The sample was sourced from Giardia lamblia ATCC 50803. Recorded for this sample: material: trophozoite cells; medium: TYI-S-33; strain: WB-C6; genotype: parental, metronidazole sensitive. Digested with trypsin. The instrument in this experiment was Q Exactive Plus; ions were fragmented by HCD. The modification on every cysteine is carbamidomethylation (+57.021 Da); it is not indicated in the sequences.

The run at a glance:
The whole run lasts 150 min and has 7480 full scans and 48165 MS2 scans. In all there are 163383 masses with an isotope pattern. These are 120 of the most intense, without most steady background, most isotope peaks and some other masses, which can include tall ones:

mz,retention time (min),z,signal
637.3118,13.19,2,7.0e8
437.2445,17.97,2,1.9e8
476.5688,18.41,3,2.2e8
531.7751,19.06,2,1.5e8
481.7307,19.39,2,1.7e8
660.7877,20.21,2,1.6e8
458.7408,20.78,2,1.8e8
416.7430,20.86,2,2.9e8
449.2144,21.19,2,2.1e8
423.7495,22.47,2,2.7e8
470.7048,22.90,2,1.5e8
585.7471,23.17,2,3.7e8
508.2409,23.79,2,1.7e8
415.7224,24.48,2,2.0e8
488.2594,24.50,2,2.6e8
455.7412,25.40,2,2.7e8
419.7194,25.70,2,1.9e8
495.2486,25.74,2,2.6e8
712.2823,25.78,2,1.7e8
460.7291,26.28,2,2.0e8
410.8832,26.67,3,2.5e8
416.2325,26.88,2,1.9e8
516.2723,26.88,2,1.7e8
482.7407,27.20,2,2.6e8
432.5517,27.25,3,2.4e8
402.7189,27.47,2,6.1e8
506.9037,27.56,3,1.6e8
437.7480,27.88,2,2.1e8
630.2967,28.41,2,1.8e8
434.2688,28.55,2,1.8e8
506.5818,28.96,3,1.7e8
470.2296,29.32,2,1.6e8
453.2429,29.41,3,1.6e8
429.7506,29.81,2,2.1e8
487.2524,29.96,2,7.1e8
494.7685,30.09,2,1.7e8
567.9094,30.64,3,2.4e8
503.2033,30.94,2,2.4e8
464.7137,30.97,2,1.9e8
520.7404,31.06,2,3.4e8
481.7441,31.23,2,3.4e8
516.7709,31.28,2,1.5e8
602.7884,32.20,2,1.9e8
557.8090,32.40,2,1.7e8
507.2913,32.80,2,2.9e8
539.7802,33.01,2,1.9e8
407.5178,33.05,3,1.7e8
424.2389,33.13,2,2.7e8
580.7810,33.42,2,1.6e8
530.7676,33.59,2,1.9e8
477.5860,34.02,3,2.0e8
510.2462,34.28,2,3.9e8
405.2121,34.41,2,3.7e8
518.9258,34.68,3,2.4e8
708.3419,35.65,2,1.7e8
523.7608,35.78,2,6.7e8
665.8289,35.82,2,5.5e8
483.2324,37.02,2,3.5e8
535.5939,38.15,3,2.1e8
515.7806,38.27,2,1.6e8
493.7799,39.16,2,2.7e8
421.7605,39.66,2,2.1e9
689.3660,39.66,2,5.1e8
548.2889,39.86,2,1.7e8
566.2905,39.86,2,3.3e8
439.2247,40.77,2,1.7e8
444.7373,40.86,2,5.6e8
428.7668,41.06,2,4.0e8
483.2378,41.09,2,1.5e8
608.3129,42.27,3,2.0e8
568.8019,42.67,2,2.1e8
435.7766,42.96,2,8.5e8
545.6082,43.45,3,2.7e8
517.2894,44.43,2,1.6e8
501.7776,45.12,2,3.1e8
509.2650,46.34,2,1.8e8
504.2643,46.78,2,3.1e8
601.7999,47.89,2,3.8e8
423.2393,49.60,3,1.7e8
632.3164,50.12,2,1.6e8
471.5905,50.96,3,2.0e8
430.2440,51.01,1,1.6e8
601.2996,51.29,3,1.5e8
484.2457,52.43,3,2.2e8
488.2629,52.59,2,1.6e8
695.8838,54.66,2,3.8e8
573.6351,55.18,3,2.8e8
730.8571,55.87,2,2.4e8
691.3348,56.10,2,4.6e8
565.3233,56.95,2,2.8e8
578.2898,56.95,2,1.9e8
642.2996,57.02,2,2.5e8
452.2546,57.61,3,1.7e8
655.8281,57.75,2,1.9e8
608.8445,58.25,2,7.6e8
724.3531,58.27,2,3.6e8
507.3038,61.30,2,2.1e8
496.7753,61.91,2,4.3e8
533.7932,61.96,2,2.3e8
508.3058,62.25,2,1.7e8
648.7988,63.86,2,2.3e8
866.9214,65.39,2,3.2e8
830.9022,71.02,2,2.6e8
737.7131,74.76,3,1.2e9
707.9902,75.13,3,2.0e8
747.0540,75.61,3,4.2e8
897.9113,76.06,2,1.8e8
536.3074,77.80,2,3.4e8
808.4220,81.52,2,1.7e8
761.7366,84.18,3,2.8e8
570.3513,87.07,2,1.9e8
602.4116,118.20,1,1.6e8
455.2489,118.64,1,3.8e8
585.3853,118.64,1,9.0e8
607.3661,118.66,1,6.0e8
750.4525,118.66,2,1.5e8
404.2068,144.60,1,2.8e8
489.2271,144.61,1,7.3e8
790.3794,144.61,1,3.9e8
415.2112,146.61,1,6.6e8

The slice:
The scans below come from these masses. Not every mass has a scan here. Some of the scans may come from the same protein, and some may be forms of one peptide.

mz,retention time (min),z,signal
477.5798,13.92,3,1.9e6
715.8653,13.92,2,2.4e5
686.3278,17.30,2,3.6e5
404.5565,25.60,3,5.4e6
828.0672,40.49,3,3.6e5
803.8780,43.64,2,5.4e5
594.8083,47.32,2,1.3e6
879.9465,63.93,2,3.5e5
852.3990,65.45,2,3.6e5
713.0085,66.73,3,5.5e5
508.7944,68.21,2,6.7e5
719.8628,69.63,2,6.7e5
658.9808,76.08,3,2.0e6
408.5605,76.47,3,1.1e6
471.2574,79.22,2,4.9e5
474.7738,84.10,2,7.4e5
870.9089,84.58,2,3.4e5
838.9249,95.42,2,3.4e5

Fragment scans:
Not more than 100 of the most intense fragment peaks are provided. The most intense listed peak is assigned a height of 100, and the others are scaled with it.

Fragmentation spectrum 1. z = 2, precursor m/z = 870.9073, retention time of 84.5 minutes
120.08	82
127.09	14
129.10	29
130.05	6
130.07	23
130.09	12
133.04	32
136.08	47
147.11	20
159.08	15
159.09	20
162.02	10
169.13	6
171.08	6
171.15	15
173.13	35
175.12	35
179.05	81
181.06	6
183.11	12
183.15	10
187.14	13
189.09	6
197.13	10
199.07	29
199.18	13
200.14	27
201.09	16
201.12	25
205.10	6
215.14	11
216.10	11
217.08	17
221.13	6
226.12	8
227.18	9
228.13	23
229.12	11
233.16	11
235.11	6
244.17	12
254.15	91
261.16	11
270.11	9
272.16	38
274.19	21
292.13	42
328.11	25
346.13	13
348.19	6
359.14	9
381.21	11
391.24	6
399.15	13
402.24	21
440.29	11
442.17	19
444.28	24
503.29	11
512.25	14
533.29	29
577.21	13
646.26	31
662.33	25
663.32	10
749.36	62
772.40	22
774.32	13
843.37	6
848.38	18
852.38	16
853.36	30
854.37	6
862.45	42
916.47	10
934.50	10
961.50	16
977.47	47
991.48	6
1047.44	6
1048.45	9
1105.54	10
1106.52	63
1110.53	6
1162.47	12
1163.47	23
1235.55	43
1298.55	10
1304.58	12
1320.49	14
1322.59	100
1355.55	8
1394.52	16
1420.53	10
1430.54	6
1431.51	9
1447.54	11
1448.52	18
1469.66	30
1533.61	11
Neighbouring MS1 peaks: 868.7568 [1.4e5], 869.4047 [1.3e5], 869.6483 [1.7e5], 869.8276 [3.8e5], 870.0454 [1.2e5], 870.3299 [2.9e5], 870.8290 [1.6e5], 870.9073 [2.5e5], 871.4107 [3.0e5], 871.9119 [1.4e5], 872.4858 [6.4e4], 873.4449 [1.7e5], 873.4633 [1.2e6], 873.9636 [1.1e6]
Interpreted peaks: 120.08 Imm-F; 159.08 b2; 175.12 y1; 244.17 a3; 254.15 b3-H2O; 272.16 b3; 274.19 y2; 348.19 internal SLF; 402.24 y3; 533.29 y4; 662.33 y5; 749.36 y6; 862.45 y7; 977.47 y8; 1106.52 y9; 1235.55 y10; 1304.58 y11-H2O; 1322.59 y11; 1469.66 y12
Match: ASLFSEEDLSEMQVR - 0.99

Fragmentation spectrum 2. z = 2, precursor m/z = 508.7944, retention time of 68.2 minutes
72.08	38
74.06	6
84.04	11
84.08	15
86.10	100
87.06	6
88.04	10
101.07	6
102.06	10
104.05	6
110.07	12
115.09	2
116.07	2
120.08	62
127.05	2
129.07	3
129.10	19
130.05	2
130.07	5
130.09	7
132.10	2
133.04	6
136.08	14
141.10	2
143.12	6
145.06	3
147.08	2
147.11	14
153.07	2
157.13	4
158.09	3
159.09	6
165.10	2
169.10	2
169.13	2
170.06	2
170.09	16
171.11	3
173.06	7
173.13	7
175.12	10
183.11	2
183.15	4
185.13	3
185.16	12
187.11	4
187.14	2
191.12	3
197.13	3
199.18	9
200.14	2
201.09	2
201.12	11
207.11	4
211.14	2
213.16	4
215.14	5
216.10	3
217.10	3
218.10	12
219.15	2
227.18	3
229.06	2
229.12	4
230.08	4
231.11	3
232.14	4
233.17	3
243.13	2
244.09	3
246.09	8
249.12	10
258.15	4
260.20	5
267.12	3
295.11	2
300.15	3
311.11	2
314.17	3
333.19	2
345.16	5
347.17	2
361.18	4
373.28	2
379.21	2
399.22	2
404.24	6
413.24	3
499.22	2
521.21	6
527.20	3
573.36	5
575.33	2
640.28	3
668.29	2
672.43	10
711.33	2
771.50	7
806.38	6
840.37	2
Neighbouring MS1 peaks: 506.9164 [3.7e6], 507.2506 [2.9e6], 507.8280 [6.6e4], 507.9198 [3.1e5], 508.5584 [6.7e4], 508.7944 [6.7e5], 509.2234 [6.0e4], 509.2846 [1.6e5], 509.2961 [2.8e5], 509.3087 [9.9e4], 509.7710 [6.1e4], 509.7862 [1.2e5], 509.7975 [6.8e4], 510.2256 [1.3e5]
Interpreted peaks: 72.08 Imm-V; 84.04 Imm-E-H2O; 84.08 Imm-K-NH3; 86.10 Imm-L/I; 87.06 a1; 102.06 Imm-E; 104.05 Imm-M; 129.10 y1-H2O; 130.09 y1-NH3; 147.11 y1; 218.10 a2; 229.06 b2-NH3; 246.09 b2; 260.20 y2; 300.15 internal VAE; 314.17 internal AEI; 345.16 b3; 373.28 y3; 399.22 internal VVAE; 413.24 internal VAEI; 573.36 y5; 672.43 y6; 771.50 y7
Match: NMVVAEILK - 0.99

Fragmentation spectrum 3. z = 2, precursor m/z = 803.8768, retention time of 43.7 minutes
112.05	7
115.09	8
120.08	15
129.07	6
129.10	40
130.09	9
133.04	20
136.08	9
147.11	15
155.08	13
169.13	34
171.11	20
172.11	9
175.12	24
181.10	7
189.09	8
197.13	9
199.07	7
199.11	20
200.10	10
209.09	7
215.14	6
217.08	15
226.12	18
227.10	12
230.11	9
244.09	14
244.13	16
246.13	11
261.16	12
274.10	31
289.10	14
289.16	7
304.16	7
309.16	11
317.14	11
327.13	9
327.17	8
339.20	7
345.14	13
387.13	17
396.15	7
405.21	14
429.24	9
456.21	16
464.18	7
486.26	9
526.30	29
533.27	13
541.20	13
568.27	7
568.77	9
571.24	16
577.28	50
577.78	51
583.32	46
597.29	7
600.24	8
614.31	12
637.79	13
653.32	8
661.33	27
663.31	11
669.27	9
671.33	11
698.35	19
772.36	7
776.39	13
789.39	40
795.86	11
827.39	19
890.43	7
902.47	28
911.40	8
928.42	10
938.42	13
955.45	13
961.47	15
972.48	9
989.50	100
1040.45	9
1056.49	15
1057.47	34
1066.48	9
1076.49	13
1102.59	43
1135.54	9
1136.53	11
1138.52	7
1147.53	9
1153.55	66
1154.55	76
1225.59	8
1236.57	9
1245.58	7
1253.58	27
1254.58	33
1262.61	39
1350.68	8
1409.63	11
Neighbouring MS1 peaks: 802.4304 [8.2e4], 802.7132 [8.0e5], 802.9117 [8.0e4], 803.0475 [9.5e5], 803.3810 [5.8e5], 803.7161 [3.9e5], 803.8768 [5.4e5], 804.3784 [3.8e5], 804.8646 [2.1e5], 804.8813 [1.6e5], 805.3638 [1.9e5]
Interpreted peaks: 133.04 Imm-C(cam); 175.12 y1; 189.09 a2; 199.07 b2-H2O; 217.08 b2; 244.09 internal DGA; 274.10 b3; 289.10 internal GAC; 304.16 y2; 317.14 a4; 327.13 b4-H2O; 345.14 b4; 405.21 y3; 533.27 y4; 600.24 b6-H2O; 661.33 y5; 772.36 y6-NH3; 789.39 y6; 902.47 y7; 928.42 b9-H2O; 972.48 y8-NH3; 989.50 y8; 1102.59 y9; 1245.58 y10-NH3; 1262.61 y10
Match: TDGACLSLQQQTER - 0.99

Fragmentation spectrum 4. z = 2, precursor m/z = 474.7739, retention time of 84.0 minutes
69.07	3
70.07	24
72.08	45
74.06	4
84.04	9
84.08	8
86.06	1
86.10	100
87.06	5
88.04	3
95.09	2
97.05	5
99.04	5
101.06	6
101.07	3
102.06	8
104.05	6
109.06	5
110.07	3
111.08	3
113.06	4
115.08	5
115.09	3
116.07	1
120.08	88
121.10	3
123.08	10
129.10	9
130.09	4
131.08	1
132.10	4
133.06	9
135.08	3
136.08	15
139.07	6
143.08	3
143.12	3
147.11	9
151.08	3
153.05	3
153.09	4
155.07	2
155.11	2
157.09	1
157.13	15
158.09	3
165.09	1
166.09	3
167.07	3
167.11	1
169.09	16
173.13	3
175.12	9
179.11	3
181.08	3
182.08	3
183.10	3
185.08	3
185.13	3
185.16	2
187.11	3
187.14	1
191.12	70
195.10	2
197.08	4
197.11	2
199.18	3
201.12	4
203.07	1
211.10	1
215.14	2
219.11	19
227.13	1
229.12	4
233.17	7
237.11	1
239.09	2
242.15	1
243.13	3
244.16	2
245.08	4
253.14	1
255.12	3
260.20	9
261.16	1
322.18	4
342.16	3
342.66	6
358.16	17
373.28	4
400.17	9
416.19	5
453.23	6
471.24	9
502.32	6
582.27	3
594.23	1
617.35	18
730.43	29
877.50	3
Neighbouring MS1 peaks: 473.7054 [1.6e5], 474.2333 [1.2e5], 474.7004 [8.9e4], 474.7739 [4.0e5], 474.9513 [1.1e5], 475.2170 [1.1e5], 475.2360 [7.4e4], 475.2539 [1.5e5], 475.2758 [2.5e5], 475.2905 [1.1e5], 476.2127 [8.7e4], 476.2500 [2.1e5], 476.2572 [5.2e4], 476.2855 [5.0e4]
Interpreted peaks: 84.04 Imm-E-H2O; 84.08 Imm-K-NH3; 86.10 Imm-L/I; 88.04 Imm-D; 102.06 Imm-E; 120.08 Imm-F; 129.10 y1-H2O; 130.09 y1-NH3; 147.11 y1; 191.12 a2; 201.12 internal ID-CO; 215.14 internal EL-CO; 219.11 b2; 229.12 internal ID; 233.17 internal FI-CO; 243.13 internal EL; 245.08 internal DE; 260.20 y2; 261.16 internal FI; 358.16 internal IDE; 373.28 y3; 471.24 internal IDEL; 502.32 y4; 617.35 y5; 730.43 y6; 877.50 y7
Match: AFIDELLK - 0.99

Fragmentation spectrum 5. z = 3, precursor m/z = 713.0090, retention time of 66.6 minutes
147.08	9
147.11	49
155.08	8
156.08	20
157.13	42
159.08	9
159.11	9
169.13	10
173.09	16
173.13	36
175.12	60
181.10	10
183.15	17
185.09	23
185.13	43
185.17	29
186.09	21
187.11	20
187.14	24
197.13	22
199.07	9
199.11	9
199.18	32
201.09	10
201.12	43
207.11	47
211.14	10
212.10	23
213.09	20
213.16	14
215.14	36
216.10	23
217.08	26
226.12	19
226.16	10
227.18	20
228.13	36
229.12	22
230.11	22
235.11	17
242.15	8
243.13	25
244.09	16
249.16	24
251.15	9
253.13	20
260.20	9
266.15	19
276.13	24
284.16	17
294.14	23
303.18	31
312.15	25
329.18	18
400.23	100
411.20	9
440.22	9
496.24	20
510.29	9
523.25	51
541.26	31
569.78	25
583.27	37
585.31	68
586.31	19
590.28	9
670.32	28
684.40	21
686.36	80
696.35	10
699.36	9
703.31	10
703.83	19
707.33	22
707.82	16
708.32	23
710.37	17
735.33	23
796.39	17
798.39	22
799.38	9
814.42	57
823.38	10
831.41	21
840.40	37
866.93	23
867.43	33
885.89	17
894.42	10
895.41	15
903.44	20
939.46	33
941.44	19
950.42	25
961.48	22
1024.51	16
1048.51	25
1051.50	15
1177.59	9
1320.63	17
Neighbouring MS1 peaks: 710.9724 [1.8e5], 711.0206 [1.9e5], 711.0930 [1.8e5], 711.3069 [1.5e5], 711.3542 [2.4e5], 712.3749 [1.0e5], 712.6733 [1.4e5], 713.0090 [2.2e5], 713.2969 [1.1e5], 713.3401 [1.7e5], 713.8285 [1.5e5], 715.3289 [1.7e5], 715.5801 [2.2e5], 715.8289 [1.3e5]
Interpreted peaks: none made
Match: unknown

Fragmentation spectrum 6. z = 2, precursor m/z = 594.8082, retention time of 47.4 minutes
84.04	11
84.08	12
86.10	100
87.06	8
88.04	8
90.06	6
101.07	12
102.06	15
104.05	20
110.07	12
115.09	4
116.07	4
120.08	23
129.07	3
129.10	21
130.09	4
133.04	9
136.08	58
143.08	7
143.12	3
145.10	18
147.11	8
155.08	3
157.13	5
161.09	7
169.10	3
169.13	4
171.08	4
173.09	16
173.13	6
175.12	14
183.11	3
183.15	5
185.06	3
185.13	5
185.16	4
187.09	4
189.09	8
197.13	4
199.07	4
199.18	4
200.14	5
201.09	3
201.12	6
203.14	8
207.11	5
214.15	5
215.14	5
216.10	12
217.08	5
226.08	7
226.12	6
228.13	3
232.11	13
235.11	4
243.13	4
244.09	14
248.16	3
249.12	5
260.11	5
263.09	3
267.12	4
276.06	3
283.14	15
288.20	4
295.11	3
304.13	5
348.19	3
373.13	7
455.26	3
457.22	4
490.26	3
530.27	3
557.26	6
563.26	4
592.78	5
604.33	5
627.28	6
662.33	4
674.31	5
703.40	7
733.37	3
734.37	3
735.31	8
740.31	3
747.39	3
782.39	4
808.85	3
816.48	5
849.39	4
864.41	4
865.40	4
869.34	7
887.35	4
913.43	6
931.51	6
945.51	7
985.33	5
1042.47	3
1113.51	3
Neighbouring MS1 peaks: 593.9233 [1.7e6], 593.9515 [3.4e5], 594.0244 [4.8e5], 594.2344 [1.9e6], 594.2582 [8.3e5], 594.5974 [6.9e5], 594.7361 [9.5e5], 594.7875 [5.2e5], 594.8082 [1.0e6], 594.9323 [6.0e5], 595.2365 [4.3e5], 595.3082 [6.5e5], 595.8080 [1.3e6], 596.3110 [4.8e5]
Interpreted peaks: 84.04 Imm-E-H2O; 84.08 Imm-K-NH3; 86.10 Imm-L/I; 87.06 a1; 102.06 Imm-E; 129.10 y1-H2O; 130.09 y1-NH3; 147.11 y1; 216.10 a2; 226.08 b2-H2O; 244.09 b2; 248.16 y2; 373.13 b3; 604.33 y5; 703.40 y6; 816.48 y7
Match: NEEIVNLETK - 0.85

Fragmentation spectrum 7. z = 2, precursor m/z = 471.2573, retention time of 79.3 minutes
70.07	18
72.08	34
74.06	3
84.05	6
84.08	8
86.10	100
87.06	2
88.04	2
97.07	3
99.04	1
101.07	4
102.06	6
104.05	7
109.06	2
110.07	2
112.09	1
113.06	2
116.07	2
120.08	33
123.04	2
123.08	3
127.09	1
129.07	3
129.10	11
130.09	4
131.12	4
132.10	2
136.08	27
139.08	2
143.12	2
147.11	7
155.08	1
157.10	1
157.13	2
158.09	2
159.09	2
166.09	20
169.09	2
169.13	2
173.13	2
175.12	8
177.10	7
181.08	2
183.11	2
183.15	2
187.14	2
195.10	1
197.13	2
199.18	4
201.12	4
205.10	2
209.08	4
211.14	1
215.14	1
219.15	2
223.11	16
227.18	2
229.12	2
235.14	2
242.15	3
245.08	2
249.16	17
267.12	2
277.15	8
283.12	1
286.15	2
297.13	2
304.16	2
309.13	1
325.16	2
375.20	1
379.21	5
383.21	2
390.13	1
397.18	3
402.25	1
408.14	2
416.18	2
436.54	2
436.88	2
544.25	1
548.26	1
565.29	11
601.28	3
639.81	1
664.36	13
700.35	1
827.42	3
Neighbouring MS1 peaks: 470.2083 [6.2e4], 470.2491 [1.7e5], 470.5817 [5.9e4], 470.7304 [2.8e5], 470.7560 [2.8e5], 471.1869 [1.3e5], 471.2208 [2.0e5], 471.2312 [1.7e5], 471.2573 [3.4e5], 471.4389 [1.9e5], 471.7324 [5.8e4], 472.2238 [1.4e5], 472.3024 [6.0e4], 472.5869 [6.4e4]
Interpreted peaks: 72.08 Imm-V; 86.10 Imm-L/I; 112.09 Imm-R-NH3; 120.08 Imm-F; 136.08 Imm-Y; 158.09 y1-NH3; 159.09 Imm-W; 175.12 y1; 177.10 internal GF-CO; 205.10 internal GF; 249.16 a2; 277.15 b2; 379.21 y3; 548.26 y4-NH3; 565.29 y4; 664.36 y5; 827.42 y6
Match: LYVWGFR via the M+1 peak - 0.70

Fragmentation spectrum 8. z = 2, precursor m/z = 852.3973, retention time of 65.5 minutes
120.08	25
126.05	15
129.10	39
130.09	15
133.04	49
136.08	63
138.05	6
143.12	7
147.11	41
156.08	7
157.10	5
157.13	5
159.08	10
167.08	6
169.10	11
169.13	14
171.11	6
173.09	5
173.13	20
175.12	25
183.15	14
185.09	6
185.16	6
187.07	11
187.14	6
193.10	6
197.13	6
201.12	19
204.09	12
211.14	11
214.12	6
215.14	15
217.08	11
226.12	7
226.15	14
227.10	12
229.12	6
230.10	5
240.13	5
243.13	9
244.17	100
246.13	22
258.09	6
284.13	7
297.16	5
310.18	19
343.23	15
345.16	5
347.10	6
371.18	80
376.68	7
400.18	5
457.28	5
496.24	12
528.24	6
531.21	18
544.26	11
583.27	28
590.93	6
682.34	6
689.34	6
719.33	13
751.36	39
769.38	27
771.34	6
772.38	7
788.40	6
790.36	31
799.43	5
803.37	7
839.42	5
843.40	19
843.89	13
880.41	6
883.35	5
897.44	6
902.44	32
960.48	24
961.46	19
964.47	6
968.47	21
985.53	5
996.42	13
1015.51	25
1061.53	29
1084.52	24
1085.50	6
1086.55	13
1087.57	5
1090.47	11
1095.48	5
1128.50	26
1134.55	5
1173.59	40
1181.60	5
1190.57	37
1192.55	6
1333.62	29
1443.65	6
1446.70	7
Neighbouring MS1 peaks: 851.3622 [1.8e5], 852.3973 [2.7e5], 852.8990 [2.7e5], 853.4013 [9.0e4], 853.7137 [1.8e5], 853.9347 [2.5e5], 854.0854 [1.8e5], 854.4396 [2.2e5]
Interpreted peaks: 129.10 y1-H2O; 130.09 y1-NH3; 133.04 a1; 147.11 y1; 226.15 y2-H2O; 230.10 a2; 244.17 y2; 258.09 b2; 343.23 y3; 347.10 internal CGE; 371.18 b3; 531.21 b4; 689.34 y6; 772.38 y14 2+; 788.40 y7; 843.40 p-H2O 2+; 843.89 p-NH3 2+; 902.44 y8; 1015.51 y9; 1086.55 y10; 1173.59 y11; 1333.62 y12; 1446.70 y13
Match: CPLCSAINVCGEVPK - 0.99

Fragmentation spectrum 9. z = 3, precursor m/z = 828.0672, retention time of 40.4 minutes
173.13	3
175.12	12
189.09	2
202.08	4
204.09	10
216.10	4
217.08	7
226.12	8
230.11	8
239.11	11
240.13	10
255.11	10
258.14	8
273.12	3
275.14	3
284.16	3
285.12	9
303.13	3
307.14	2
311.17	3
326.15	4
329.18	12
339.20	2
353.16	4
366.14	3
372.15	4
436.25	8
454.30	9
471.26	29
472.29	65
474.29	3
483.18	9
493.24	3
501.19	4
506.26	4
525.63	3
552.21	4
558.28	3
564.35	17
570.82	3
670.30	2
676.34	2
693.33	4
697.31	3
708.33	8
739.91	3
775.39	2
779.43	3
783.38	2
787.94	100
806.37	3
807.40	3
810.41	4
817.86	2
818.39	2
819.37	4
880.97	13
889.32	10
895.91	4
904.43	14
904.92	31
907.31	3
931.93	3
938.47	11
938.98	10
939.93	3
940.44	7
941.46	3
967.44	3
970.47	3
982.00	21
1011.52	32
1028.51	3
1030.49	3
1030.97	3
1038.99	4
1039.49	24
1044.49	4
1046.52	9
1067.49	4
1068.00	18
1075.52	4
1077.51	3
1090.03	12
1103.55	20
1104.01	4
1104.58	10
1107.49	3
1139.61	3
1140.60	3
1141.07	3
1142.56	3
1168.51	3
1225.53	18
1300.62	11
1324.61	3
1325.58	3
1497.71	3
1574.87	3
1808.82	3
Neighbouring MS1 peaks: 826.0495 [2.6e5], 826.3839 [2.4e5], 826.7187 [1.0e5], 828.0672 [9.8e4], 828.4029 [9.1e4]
Interpreted peaks: 175.12 y1; 202.08 b3; 216.10 internal GGT; 275.14 a4; 285.12 b4-H2O; 303.13 b4; 339.20 internal PLQ; 372.15 b5-H2O; 436.25 internal PPLQ; 472.29 y4; 501.19 b6-H2O; 506.26 y9 2+; 564.35 internal PPLQK; 779.43 y14-NH3 2+; 787.94 y14 2+; 880.97 y16 2+; 889.32 b10-H2O; 938.47 y17 2+; 982.00 y18 2+; 1011.52 y9; 1046.52 y19 2+; 1090.03 y20 2+; 1139.61 y10; 1574.87 y14
Match: SGGTSESDGEPPLQKPAQQDPSIR via the M+1 peak - 0.90

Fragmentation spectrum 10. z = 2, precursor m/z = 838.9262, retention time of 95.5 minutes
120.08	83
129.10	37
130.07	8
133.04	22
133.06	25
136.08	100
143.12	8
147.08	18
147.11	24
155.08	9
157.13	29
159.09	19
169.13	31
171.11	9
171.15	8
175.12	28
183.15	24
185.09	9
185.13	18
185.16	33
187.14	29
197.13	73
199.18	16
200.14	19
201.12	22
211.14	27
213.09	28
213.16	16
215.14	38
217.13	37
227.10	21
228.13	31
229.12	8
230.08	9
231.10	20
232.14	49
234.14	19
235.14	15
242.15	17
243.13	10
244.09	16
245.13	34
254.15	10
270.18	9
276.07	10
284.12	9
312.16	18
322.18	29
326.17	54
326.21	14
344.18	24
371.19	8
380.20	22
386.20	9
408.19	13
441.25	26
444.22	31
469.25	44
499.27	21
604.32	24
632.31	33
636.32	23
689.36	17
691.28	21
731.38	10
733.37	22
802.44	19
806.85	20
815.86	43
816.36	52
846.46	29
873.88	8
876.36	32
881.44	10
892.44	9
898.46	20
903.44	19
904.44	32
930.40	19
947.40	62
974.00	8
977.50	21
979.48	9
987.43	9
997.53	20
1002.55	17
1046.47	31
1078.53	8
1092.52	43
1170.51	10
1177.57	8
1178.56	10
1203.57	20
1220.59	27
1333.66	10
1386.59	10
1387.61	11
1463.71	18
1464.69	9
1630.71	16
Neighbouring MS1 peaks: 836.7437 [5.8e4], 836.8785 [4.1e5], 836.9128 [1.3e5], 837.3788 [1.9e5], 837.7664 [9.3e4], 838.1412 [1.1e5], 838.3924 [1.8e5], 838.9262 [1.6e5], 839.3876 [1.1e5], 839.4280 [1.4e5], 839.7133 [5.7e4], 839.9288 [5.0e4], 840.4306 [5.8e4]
Interpreted peaks: 129.10 y1-H2O; 147.11 y1; 187.14 a2; 197.13 b2-H2O; 215.14 b2; 234.14 y2; 326.17 b3-H2O; 344.18 b3; 604.32 y5; 733.37 y6; 846.46 y7; 977.50 y8; 1092.52 y9; 1220.59 y10; 1333.66 y11
Match: LTELQDMLEEQLSK - 0.99

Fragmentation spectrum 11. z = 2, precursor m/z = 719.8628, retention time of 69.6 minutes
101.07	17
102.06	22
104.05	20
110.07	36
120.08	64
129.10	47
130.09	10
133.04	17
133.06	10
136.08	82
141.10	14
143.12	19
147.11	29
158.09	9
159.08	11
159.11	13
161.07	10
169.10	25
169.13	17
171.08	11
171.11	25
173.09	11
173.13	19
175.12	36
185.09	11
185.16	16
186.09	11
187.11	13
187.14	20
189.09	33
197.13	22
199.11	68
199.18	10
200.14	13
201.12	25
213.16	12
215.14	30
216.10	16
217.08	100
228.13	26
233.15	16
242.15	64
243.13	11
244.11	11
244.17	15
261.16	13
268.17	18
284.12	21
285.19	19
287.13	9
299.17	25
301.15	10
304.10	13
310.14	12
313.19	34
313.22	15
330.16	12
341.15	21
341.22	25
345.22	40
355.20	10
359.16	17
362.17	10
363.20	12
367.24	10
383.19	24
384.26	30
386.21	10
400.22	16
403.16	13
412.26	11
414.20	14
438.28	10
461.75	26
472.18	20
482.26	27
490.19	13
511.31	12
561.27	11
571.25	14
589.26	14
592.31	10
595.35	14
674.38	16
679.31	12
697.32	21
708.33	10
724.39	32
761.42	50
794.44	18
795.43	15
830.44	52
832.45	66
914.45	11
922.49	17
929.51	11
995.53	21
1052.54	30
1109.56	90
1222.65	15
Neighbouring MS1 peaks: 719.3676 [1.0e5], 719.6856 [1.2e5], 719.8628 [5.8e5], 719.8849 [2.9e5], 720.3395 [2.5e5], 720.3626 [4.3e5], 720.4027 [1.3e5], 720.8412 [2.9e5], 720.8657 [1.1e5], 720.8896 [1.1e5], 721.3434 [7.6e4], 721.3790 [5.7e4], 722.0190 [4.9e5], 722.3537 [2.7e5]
Interpreted peaks: 102.06 Imm-E; 136.08 Imm-Y; 158.09 y1-NH3; 175.12 y1; 189.09 a2; 217.08 b2; 228.13 internal IGG; 330.16 b3; 345.22 y3; 589.26 b6-H2O; 674.38 y6; 761.42 y7; 832.45 y8; 1052.54 y10; 1109.56 y11; 1222.65 y12
Match: SEIGGYASTIDGLR - 0.99

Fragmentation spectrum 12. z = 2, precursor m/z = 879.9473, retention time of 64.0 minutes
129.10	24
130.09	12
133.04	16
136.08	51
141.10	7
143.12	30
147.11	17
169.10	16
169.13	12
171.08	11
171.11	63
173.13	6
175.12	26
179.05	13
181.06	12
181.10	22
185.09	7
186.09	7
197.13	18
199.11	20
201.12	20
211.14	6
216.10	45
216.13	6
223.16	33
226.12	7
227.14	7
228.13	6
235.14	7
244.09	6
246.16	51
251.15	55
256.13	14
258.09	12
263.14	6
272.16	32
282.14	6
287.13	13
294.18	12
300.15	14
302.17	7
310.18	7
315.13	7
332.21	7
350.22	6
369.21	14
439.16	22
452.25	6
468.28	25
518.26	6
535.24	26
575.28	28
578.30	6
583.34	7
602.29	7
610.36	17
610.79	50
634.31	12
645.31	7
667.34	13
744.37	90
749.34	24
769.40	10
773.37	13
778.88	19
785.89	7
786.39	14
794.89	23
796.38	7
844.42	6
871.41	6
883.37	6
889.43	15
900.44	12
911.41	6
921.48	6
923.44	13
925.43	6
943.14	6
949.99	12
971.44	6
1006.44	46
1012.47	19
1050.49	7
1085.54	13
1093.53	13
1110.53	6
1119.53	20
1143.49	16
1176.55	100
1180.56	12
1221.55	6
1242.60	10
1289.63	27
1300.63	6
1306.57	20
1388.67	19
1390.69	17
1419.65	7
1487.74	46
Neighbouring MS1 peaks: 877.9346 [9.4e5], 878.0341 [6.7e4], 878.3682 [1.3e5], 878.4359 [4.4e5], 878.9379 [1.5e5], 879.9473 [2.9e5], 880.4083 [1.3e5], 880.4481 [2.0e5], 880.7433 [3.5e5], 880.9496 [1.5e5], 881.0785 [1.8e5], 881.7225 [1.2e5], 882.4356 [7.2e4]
Interpreted peaks: 143.12 a2; 171.11 b2; 175.12 y1; 246.16 y2; 272.16 b3; 282.14 internal TPT-H2O; 300.15 internal TPT; 369.21 b4; 452.25 b5-H2O; 535.24 y5; 583.34 b6; 610.36 internal PTLGLQ; 634.31 y6; 645.31 y12 2+; 744.37 y14 2+; 749.34 y7; 785.89 y15-H2O 2+; 786.39 y15-NH3 2+; 794.89 y15 2+; 844.42 y16 2+; 1006.44 y9; 1119.53 y10; 1176.55 y11; 1289.63 y12; 1390.69 y13; 1487.74 y14
Match: AVTPTLGLQEDVSSDAR - 0.99

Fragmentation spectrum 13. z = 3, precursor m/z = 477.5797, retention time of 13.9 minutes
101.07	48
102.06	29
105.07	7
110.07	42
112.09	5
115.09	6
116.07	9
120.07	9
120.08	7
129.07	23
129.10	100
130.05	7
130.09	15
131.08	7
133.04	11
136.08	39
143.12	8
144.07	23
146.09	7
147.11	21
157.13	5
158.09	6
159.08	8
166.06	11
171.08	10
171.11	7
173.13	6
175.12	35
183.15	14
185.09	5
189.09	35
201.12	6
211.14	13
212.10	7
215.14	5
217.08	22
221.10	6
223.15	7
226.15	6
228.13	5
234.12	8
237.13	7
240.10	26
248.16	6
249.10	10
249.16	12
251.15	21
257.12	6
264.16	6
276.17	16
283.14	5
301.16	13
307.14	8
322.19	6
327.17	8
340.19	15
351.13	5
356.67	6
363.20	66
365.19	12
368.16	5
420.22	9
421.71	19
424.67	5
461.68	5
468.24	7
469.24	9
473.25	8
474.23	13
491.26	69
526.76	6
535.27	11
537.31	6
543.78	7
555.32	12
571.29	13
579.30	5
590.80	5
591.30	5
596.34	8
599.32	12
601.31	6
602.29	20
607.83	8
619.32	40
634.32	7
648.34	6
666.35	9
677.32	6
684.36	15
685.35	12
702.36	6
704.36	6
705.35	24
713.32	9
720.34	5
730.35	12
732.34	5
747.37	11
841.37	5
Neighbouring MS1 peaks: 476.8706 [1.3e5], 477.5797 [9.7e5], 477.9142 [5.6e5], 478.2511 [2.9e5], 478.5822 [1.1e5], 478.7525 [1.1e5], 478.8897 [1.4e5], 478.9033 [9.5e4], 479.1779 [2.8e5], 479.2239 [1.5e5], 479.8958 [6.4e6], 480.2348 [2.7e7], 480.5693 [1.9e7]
Interpreted peaks: 101.07 Imm-Q; 102.06 Imm-E; 112.09 Imm-R-NH3; 158.09 y1-NH3; 175.12 y1; 189.09 a2; 217.08 b2; 237.13 y4-H2O 2+; 276.17 y2; 301.16 y5-H2O 2+; 327.17 b3-H2O; 340.19 internal PLE; 363.20 y3; 365.19 y6-H2O 2+; 473.25 y4-H2O; 474.23 y4-NH3; 491.26 y4; 535.27 y9-NH3 2+; 537.31 b5-H2O; 543.78 y9 2+; 555.32 b5; 599.32 y10-NH3 2+; 601.31 y5-H2O; 602.29 y5-NH3; 607.83 y10 2+; 619.32 y5; 666.35 b6-H2O; 684.36 b6; 730.35 y6-NH3; 747.37 y6
Match: DTKPLEQQQSTR - 0.99

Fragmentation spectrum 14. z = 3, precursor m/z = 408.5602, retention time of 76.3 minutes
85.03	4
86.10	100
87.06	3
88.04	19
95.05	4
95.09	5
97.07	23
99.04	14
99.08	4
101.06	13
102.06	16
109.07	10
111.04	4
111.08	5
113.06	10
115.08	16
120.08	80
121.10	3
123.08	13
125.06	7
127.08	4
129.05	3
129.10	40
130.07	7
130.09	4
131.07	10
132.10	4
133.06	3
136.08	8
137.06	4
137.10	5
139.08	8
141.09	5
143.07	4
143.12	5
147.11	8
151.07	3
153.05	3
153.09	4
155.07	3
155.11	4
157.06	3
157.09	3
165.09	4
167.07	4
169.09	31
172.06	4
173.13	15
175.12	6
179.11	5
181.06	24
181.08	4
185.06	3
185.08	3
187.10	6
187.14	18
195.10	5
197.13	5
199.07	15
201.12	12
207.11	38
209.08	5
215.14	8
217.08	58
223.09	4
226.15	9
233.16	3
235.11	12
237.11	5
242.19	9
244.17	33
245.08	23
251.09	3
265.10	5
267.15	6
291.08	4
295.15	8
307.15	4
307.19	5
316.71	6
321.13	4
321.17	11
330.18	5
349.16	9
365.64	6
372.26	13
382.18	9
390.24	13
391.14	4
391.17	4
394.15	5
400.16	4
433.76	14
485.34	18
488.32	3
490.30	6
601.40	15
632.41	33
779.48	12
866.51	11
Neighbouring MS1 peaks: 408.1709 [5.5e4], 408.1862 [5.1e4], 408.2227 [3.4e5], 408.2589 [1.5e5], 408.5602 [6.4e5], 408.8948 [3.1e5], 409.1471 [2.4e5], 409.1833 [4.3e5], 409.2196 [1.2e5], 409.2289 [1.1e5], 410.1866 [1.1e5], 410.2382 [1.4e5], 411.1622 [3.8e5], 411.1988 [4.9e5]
Interpreted peaks: 86.10 Imm-L/I; 88.04 a1; 102.06 Imm-E; 120.08 Imm-F; 129.10 y1-H2O; 130.09 y1-NH3; 147.11 y1; 173.13 internal LS-CO; 201.12 internal LS; 207.11 internal SF-CO; 217.08 a2; 226.15 y2-H2O; 235.11 internal SF; 242.19 internal LK; 244.17 y2; 245.08 b2; 267.15 internal FF-CO; 295.15 internal FF; 316.71 y5 2+; 372.26 y3; 382.18 internal SFF; 390.24 y6 2+; 433.76 y7 2+; 485.34 y4; 490.30 y8 2+; 632.41 y5; 779.48 y6; 866.51 y7
Match: DELSFFLKPK - 0.99

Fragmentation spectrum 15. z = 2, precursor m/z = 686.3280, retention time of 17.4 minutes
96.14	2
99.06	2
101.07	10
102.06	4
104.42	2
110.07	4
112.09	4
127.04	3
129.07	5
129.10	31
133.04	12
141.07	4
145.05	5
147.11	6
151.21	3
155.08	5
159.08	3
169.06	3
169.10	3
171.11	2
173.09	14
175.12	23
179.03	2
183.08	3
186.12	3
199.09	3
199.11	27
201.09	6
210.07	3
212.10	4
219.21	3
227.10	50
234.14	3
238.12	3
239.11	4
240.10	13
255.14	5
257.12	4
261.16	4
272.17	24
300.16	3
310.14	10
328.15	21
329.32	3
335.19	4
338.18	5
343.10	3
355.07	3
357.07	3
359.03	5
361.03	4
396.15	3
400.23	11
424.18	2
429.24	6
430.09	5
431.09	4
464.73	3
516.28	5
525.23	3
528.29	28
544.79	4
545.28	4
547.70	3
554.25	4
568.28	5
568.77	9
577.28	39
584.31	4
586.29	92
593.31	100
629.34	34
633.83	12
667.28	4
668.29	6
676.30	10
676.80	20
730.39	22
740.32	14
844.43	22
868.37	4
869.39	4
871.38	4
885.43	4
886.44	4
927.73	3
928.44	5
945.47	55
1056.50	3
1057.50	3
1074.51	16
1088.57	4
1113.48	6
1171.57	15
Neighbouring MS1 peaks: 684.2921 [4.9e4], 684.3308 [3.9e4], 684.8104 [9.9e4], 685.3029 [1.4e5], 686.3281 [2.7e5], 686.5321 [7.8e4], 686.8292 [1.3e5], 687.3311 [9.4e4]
Interpreted peaks: 101.07 Imm-Q; 102.06 a1; 112.09 Imm-R-NH3; 129.07 internal GA; 141.07 internal TG-H2O; 159.08 internal TG; 169.10 internal AP; 173.09 a2; 175.12 y1; 183.08 b2-H2O; 199.11 internal PE-CO; 201.09 b2; 227.10 internal PE; 255.14 y2-NH3; 257.12 internal GAQ; 272.17 y2; 310.14 internal PET-H2O; 328.15 internal PET; 400.23 y3; 464.73 y9-NH3 2+; 528.29 y5; 577.28 y11-H2O 2+; 586.29 y11 2+; 629.34 y6; 730.39 y7; 844.43 y8; 928.44 y9-NH3; 945.47 y9; 1056.50 y10-H2O; 1057.50 y10-NH3; 1074.51 y10; 1171.57 y11
Match: EAPETNTTGAQPR - 0.99

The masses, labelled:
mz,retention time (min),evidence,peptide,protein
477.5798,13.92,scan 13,DTKPLEQQQSTR,Ankyrin repeat protein 1 (A8B6E3)
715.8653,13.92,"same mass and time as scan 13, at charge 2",DTKPLEQQQSTR,Ankyrin repeat protein 1 (A8B6E3)
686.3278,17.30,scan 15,EAPETNTTGAQPR,Transmembrane emp24 domain-containing protein (A8BMA0)
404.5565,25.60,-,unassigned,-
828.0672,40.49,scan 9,SGGTSESDGEPPLQKPAQQDPSIR via the M+1 peak,Uncharacterized protein (A8B4F4)
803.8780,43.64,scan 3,TDGACLSLQQQTER,ubiquitinyl hydrolase 1 (A8B354)
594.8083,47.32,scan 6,NEEIVNLETK,ubiquitinyl hydrolase 1 (A8B354)
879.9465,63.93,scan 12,AVTPTLGLQEDVSSDAR,Uncharacterized protein (A8B4F4)
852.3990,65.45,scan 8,CPLCSAINVCGEVPK,ubiquitinyl hydrolase 1 (A8B354)
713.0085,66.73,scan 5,unassigned,-
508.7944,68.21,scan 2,NMVVAEILK,Ankyrin repeat protein 1 (A8B6E3)
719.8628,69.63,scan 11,SEIGGYASTIDGLR,ubiquitinyl hydrolase 1 (A8B354)
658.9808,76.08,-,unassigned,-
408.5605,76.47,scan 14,DELSFFLKPK,Transmembrane emp24 domain-containing protein (A8BMA0)
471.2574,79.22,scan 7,LYVWGFR via the M+1 peak (uncertain),"ubiquitinyl hydrolase 1 (A8B354), if the peptide is right"
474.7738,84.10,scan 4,AFIDELLK,Uncharacterized protein (A8B4F4)
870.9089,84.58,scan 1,ASLFSEEDLSEMQVR,ubiquitinyl hydrolase 1 (A8B354)
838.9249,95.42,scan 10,LTELQDMLEEQLSK,Uncharacterized protein (A8B4F4)

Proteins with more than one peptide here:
- Scans 1, 3, 6, 8 and 11: 5 peptides of ubiquitinyl hydrolase 1 (GL50803_00102710, A8B354). These scans cover residues 82-91, 278-291, 512-540 and 760-774 of its 813 residues. Scan 7 may belong here too.
- Scans 2 and 13: 2 peptides of Ankyrin repeat protein 1 (GL50803_0014158, A8B6E3). These scans cover residues 320-331 and 786-794 of its 932 residues.
- Scans 4, 9, 10 and 12: 4 peptides of Uncharacterized protein (GL50803_0016222, A8B4F4). These scans cover residues 58-74, 986-993, 1087-1100 and 1465-1488 of its 1703 residues.
- Scans 14 and 15: 2 peptides of Transmembrane emp24 domain-containing protein (GL50803_0015204, A8BMA0). These scans cover residues 15-24 and 96-108 of its 206 residues.